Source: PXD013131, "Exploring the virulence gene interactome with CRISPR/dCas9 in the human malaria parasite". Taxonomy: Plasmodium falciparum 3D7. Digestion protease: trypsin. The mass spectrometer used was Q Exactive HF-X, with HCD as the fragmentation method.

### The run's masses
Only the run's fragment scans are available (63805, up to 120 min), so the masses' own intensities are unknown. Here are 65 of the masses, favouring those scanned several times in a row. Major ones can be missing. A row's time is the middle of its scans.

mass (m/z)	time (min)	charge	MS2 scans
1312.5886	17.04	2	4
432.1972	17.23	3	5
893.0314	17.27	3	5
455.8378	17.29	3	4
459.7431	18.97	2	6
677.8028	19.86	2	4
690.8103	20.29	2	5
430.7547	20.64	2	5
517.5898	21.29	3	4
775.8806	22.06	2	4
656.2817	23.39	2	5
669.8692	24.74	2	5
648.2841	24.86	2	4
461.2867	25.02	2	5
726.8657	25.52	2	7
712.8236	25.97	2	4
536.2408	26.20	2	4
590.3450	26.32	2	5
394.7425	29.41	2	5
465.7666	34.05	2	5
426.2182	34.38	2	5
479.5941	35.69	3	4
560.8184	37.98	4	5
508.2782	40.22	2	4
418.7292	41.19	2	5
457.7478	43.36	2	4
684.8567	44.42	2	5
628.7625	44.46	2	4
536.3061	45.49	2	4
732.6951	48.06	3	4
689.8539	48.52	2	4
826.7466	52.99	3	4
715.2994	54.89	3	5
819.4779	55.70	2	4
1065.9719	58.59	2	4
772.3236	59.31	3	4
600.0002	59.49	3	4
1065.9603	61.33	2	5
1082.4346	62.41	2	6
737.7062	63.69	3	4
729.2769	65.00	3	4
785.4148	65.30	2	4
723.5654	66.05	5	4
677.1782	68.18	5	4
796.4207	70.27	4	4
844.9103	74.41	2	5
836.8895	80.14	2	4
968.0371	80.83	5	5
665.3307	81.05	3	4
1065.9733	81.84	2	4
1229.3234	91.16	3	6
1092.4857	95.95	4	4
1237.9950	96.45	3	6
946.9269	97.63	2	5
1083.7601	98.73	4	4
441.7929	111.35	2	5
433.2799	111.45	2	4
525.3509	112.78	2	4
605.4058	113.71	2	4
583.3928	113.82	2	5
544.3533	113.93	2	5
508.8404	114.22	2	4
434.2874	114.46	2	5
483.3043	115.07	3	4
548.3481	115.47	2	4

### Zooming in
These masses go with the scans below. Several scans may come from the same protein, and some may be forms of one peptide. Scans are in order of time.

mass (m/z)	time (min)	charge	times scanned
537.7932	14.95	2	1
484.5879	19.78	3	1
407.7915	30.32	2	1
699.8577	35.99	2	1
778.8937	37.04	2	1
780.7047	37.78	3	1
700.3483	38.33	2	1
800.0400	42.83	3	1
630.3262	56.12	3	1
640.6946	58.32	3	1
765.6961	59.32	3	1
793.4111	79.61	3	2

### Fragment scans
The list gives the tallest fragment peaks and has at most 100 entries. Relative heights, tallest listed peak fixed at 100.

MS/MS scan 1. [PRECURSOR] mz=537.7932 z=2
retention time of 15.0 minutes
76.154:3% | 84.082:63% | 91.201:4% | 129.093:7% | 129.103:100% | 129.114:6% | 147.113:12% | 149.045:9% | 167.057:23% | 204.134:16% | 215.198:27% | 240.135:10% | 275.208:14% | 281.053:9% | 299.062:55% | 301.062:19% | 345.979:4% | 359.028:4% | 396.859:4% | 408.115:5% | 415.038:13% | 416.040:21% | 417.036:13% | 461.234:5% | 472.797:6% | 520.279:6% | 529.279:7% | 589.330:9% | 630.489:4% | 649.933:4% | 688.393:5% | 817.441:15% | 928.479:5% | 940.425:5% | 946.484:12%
Labelled peaks: 84.082 is imm(K-NH3); 129.103 is y1-H2O; 147.113 is y1; 204.134 is y2; 240.135 is b2-H2O; 461.234 is y4; 529.279 is precursor-NH3++; 589.330 is y5; 688.393 is y6; 817.441 is y7; 928.479 is b8; 946.484 is y8
Interpretation: KEEVKQEGK - high
Source protein: Plasmodium RESA N-terminal domain-containing protein (PF3D7_0402000, Q8I206)

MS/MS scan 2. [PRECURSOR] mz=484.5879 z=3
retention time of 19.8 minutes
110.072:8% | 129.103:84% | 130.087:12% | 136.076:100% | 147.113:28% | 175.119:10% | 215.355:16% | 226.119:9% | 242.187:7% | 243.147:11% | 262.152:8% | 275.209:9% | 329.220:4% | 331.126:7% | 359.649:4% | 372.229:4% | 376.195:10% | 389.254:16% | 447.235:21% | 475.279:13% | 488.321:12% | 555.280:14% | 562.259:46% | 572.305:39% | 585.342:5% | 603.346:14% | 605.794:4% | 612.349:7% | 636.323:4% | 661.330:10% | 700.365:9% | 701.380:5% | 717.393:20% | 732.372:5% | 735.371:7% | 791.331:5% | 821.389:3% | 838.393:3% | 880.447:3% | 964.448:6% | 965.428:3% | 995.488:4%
Labelled peaks: 129.103 is y1-H2O; 130.087 is y1-NH3; 136.076 is imm(Y); 147.113 is y1; 242.187 is b2; 243.147 is internal NK; 275.209 is y2; 329.220 is b3; 331.126 is internal SQD; 372.229 is y3-NH3; 389.254 is y3; 488.321 is y4; 555.280 is b5-NH3; 572.305 is b5; 585.342 is y5-H2O; 603.346 is y5; 605.794 is y10++; 700.365 is y6-NH3; 717.393 is y6; 735.371 is b6; 880.447 is y7; 964.448 is b8; 995.488 is y8
Interpretation: KLSQDYNDVNKK - high
Source protein: Plasmodium RESA N-terminal domain-containing protein (PF3D7_0402000, Q8I206)

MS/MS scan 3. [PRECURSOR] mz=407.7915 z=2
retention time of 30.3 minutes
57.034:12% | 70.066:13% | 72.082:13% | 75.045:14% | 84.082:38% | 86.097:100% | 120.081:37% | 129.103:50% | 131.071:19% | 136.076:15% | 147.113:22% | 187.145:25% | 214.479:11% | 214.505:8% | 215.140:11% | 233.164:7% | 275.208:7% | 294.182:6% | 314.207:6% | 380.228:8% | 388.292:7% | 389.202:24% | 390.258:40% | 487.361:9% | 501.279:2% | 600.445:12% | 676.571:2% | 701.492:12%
Labelled peaks: 72.082 is imm(V); 84.082 is imm(K-NH3); 86.097 is imm(L/I); 129.103 is y1-H2O; 147.113 is y1; 187.145 is a2; 215.140 is b2; 275.208 is y2; 314.207 is internal TIV; 388.292 is y3; 487.361 is y4; 600.445 is y5; 701.492 is y6
Interpretation: ITIVLKK - high
Source protein: Endonuclease ALBA3 (ALBA3, Q8IJX8)

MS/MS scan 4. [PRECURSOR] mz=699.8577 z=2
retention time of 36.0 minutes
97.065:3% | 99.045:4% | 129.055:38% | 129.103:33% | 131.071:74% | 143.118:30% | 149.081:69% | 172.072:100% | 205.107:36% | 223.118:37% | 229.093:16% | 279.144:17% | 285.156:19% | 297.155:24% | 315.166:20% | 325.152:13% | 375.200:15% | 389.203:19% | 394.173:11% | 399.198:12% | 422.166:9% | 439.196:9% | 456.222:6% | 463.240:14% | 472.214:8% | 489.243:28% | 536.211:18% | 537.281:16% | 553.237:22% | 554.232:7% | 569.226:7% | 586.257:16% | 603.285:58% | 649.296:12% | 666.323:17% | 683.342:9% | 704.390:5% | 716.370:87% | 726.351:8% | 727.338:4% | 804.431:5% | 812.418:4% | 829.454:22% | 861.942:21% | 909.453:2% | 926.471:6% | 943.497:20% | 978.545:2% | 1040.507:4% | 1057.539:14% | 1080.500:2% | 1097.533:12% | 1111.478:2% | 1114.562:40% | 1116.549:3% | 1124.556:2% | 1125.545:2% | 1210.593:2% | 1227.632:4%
Labelled peaks: 129.103 is y1-H2O; 172.072 is b2; 229.093 is internal NN; 285.156 is b3; 325.152 is b4-NH3; 375.200 is y3; 399.198 is internal NLGN; 439.196 is b5-NH3; 456.222 is b5; 472.214 is y4-NH3; 489.243 is y4; 553.237 is b6-NH3; 586.257 is y5-NH3; 603.285 is y5; 666.323 is b7-NH3; 683.342 is b7; 716.370 is y6; 829.454 is y7; 926.471 is y8-NH3; 943.497 is y8; 1040.507 is y9-NH3; 1057.539 is y9; 1097.533 is y10-NH3; 1114.562 is y10
Interpretation: GNLGNNILNNNNK - high
Source protein: RNA helicase (PF3D7_0209800, Q9TY94)

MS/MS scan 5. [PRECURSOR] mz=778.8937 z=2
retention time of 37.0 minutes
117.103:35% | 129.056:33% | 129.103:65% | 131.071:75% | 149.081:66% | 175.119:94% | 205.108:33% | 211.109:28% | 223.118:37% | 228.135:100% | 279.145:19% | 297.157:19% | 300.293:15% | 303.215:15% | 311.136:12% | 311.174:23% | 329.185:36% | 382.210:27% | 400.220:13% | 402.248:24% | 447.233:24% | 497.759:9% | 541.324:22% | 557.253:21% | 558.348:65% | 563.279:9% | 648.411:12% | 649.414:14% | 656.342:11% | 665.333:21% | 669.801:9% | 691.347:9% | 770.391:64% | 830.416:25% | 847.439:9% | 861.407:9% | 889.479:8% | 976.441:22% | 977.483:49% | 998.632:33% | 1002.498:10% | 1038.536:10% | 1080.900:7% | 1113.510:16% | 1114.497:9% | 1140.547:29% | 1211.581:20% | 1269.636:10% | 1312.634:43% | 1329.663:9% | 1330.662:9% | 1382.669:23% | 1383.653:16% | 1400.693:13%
Labelled peaks: 175.119 is y1; 211.109 is b2-NH3; 228.135 is b2; 311.174 is b3-H2O; 329.185 is b3; 382.210 is b4-H2O; 400.220 is b4; 402.248 is y3; 497.759 is y8++; 541.324 is y4-NH3; 558.348 is y4; 563.279 is b5; 656.342 is y5-NH3; 665.333 is y11++; 770.391 is precursor-NH3++; 830.416 is y7-NH3; 847.439 is y7; 977.483 is y8-NH3; 1140.547 is y9-NH3; 1211.581 is y10-NH3; 1312.634 is y11-NH3; 1329.663 is y11; 1330.662 is y11 isotope; 1382.669 is b12
Interpretation: VQTAYFSSDRINR - high
Source protein: Endonuclease ALBA3 (ALBA3, Q8IJX8)

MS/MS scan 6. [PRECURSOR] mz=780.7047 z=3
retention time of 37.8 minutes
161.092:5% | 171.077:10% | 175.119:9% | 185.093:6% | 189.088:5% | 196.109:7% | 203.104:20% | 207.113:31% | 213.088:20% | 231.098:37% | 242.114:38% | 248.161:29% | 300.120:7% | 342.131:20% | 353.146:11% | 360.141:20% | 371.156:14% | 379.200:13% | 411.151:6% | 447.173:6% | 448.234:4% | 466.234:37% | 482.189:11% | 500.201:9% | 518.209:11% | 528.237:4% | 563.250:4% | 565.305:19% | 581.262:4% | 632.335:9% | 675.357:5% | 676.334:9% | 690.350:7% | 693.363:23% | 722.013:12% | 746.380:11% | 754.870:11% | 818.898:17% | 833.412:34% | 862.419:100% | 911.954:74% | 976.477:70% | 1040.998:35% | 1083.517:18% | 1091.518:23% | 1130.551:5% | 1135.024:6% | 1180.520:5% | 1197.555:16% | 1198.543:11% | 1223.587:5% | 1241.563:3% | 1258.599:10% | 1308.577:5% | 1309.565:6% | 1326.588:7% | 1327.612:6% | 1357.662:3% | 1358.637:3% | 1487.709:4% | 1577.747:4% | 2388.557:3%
Labelled peaks: 161.092 is internal ST-CO; 171.077 is internal ST-H2O; 189.088 is internal ST; 203.104 is internal TE-CO; 213.088 is internal TE-H2O; 231.098 is internal TE; 242.114 is b3-H2O; 248.161 is y2; 342.131 is internal TEE-H2O; 360.141 is internal TEE; 371.156 is b4-H2O; 379.200 is y3; 447.173 is internal STEE; 466.234 is y4; 500.201 is b5-H2O; 518.209 is b5; 565.305 is y5; 675.357 is y6-H2O; 676.334 is y6-NH3; 690.350 is y12++; 693.363 is y6; 754.870 is y13++; 818.898 is y14++; 862.419 is y15++; 911.954 is y16++; 976.477 is y17++; 1040.998 is y18++; 1091.518 is y19++; 1135.024 is y20++; 1223.587 is y11
Interpretation: ASTEEVSQERSENSIQVSMTK - high
Source protein: Endonuclease ALBA3 (ALBA3, Q8IJX8)

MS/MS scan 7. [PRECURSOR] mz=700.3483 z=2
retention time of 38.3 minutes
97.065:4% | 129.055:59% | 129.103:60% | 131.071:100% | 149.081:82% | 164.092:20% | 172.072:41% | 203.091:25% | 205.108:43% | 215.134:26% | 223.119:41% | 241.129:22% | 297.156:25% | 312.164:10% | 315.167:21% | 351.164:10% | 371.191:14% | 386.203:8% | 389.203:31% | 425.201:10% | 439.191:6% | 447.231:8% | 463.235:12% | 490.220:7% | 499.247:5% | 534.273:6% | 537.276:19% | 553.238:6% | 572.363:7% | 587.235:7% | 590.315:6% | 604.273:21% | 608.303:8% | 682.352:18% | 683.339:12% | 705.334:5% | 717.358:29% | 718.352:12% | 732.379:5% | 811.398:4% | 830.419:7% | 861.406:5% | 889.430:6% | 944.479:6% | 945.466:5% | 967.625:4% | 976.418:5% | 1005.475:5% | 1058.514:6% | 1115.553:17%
Labelled peaks: 129.103 is y1-H2O; 172.072 is b2; 439.191 is b5-NH3; 490.220 is y4; 553.238 is b6-NH3; 587.235 is y5-NH3; 604.273 is y5; 683.339 is b7; 717.358 is y6; 944.479 is y8; 1058.514 is y9; 1115.553 is y10
Interpretation: GNLGNNILNNNN(deam)K - low; or GNLGNNILNN(deam)NNK - very low; or GNLGNNILNNN(deam)NK - very low
Localization is not certain.
Source protein: RNA helicase (PF3D7_0209800, Q9TY94)

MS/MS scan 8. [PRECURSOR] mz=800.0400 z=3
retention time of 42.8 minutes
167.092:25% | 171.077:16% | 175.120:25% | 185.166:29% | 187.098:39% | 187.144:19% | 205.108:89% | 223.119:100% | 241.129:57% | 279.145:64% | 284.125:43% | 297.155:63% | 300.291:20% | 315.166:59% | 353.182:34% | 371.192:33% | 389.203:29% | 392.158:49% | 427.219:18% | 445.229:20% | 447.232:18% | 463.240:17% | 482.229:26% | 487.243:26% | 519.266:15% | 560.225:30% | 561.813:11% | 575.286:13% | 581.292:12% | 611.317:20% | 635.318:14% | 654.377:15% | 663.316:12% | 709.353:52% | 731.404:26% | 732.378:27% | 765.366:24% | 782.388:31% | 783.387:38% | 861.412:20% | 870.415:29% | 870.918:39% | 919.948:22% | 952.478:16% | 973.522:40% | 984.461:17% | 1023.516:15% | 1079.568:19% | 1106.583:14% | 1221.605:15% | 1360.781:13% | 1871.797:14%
Labelled peaks: 284.125 is b3-H2O; 482.229 is y4; 560.225 is b5; 581.292 is y5; 709.353 is y6; 861.412 is y15-H2O++; 870.415 is y15++; 870.918 is y15++ isotope; 919.948 is y16++; 984.461 is y17++; 1023.516 is y9
Interpretation: (ac)-ASTEEVSQERSENSIQVSM(ox)TK - fairly high
Source protein: Endonuclease ALBA3 (ALBA3, Q8IJX8)

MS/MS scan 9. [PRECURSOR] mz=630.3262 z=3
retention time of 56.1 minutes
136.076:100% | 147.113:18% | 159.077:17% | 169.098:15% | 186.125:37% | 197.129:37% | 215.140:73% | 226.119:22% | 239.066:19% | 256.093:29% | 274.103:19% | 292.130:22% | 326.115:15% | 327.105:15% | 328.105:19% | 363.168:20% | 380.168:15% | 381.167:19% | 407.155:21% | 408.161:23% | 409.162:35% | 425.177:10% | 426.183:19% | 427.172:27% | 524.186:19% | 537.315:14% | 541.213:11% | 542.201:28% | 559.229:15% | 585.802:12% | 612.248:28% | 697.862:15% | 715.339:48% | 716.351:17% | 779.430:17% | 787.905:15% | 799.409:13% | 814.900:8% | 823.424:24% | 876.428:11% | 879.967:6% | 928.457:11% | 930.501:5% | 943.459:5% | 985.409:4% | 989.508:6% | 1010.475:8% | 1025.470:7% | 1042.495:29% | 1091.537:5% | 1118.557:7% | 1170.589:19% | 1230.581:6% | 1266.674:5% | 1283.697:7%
Labelled peaks: 136.076 is imm(Y); 147.113 is y1; 215.140 is a2; 363.168 is internal AYQ; 537.315 is y4; 585.802 is y9++; 697.862 is y11-NH3++; 787.905 is y12++; 799.409 is y6; 814.900 is y13-NH3++; 823.424 is y13++; 879.967 is y14++; 928.457 is y7; 1025.470 is y8-NH3; 1042.495 is y8; 1170.589 is y9
Interpretation: ELAYQIKNEFDRFSK with an M+1 precursor - high
Source protein: RNA helicase (PF3D7_0209800, Q9TY94)

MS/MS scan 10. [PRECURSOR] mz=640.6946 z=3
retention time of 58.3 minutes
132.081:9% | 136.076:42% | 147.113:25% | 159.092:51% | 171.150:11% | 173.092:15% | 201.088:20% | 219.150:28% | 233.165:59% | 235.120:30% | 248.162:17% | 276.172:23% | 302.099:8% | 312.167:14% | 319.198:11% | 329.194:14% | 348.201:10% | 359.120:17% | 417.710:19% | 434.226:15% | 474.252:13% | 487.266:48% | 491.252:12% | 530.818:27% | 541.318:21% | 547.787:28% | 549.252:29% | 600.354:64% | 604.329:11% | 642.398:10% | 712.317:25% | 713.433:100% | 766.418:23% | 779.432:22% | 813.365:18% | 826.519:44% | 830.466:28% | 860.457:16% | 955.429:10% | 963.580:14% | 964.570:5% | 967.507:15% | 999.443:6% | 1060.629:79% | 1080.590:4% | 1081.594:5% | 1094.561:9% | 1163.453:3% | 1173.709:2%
Labelled peaks: 233.165 is a2; 235.120 is internal PH; 276.172 is internal FK; 312.167 is y3-NH3; 329.194 is y3; 359.120 is internal EDN; 487.266 is y5; 530.818 is y10++; 547.787 is b9++; 600.354 is y6; 604.329 is b10++; 713.433 is y7; 766.418 is y14++; 826.519 is y8; 830.466 is y15++; 860.457 is b7; 963.580 is y9; 1060.629 is y10; 1094.561 is b9; 1173.709 is y11
Interpretation: LFKEDNIPHIIIGTPGR - high
Source protein: RNA helicase (PF3D7_0209800, Q9TY94)

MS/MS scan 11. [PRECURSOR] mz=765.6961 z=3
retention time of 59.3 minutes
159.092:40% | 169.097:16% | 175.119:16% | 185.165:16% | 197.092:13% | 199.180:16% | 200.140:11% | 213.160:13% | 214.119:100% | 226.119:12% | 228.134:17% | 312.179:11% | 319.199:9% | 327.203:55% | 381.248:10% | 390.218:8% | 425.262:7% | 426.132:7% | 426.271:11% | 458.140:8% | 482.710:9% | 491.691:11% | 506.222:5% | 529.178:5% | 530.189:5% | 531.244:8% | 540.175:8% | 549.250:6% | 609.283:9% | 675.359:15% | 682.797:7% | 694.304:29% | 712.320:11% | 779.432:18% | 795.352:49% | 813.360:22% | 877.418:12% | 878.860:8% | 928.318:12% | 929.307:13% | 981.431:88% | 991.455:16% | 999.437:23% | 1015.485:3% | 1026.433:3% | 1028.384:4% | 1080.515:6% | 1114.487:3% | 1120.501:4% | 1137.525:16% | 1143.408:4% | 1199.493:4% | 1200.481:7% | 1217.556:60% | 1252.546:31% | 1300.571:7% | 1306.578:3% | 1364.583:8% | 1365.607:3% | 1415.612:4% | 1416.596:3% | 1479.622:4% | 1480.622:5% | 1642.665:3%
Labelled peaks: 175.119 is y1; 197.092 is b2-NH3; 214.119 is b2; 312.179 is y2; 327.203 is b3; 425.262 is y3; 426.132 is internal YDM(ox); 426.271 is b4; 506.222 is internal INYD; 540.175 is internal NYDM(ox); 609.283 is y10++; 675.359 is y5; 682.797 is y11++; 877.418 is y7; 878.860 is y14++; 991.455 is y8; 1120.501 is y9; 1217.556 is y10; 1364.583 is y11; 1415.612 is y12-CH4SO; 1479.622 is y12; 1480.622 is y12 isotope; 1642.665 is y13
Interpretation: VNIVINYDM(ox)PENSDSYLHR - high
Source protein: RNA helicase (PF3D7_0209800, Q9TY94)

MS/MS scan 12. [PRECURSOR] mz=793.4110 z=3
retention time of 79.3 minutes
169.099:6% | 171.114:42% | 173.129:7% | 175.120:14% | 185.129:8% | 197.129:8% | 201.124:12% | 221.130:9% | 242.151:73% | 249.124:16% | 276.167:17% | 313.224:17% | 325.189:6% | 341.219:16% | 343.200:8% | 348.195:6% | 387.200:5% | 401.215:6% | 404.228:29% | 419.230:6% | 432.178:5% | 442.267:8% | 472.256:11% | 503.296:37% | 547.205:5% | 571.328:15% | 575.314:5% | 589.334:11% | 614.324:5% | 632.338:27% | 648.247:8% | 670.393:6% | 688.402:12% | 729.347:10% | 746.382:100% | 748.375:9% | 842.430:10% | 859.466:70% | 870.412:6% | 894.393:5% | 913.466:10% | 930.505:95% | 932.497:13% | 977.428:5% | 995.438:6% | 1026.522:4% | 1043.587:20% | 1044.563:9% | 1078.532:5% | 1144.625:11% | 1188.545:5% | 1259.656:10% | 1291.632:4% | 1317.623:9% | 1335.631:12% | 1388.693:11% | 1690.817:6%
Labelled peaks: 171.114 is b2; 173.129 is internal VT-CO; 175.120 is y1; 185.129 is internal LA; 201.124 is internal VT; 221.130 is internal TF-CO; 242.151 is b3; 249.124 is internal TF; 276.167 is y2; 313.224 is a4; 341.219 is b4; 348.195 is internal VTF; 387.200 is y3-NH3; 404.228 is y3; 419.230 is internal AVTF; 442.267 is b5; 503.296 is y4; 571.328 is b6-H2O; 589.334 is b6; 614.324 is y5-H2O; 632.338 is y5; 670.393 is b7-H2O; 688.402 is b7; 729.347 is y6-NH3; 746.382 is y6; 842.430 is y7-NH3; 859.466 is y7; 913.466 is y8-NH3; 930.505 is y8; 1043.587 is y9; 1144.625 is y10; 1259.656 is y11; 1317.623 is b13-H2O; 1335.631 is b13; 1388.693 is y12; 1690.817 is y15
Interpretation: GLAVTFVSSQEDTLALNEVQTR - high
Source protein: RNA helicase (PF3D7_0209800, Q9TY94)

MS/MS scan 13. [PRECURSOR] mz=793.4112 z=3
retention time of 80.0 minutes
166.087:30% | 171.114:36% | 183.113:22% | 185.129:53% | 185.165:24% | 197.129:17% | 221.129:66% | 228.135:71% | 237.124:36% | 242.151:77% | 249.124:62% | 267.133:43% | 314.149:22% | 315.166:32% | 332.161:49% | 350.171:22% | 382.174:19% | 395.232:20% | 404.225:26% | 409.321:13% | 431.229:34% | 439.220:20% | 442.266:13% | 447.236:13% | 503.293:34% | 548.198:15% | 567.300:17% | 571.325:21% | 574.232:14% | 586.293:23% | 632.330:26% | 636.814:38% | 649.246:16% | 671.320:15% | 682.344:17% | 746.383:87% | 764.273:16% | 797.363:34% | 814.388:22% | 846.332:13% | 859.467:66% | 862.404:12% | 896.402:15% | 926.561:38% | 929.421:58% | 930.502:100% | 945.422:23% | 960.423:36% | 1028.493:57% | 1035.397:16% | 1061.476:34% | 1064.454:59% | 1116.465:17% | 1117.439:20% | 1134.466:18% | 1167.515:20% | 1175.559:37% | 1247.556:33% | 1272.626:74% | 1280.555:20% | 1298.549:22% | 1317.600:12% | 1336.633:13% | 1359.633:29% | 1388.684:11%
Same precursor as scan 12. Shared peaks include scan 12's b5, y3, y4, y5, y6, y7, y8 and y12.
Labelled peaks: 171.114 is b2; 242.151 is b3; 404.225 is y3; 442.266 is b5; 503.293 is y4; 571.325 is b6-H2O; 632.330 is y5; 746.383 is y6; 859.467 is y7; 930.502 is y8; 1388.684 is y12
Interpretation: GLAVTFVSSQEDTLALNEVQTR - fairly high
Source protein: RNA helicase (PF3D7_0209800, Q9TY94)

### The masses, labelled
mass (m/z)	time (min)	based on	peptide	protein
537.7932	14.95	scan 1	KEEVKQEGK	Plasmodium RESA N-terminal domain-containing protein (Q8I206)
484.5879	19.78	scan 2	KLSQDYNDVNKK	Plasmodium RESA N-terminal domain-containing protein (Q8I206)
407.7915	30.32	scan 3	ITIVLKK	ALBA3
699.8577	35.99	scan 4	GNLGNNILNNNNK	RNA helicase (Q9TY94)
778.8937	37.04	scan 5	VQTAYFSSDRINR	ALBA3
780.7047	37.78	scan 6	ASTEEVSQERSENSIQVSMTK	ALBA3
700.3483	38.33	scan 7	GNLGNNILNNNN(deam)K (site uncertain)	RNA helicase (Q9TY94)
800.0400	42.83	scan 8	(ac)-ASTEEVSQERSENSIQVSM(ox)TK	ALBA3
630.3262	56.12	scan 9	ELAYQIKNEFDRFSK with an M+1 precursor	RNA helicase (Q9TY94)
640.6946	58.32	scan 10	LFKEDNIPHIIIGTPGR	RNA helicase (Q9TY94)
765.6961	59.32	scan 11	VNIVINYDM(ox)PENSDSYLHR	RNA helicase (Q9TY94)
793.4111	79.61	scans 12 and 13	GLAVTFVSSQEDTLALNEVQTR	RNA helicase (Q9TY94)

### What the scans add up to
- Scans 1 and 2: 2 peptides of Plasmodium RESA N-terminal domain-containing protein (PF3D7_0402000, Q8I206). These scans cover residues 149-160 and 327-335 of its 428 residues.
- Scans 3, 5, 6 and 8: 3 peptides of Endonuclease ALBA3 (ALBA3, Q8IJX8). These scans cover residues 2-22, 77-89 and 94-100 of its 107 residues.
- Scans 4, 7, 9, 10, 11, 12 and 13: 5 peptides of RNA helicase (PF3D7_0209800, Q9TY94). These scans cover residues 29-41, 154-168, 190-206, 387-405 and 416-437 of its 457 residues.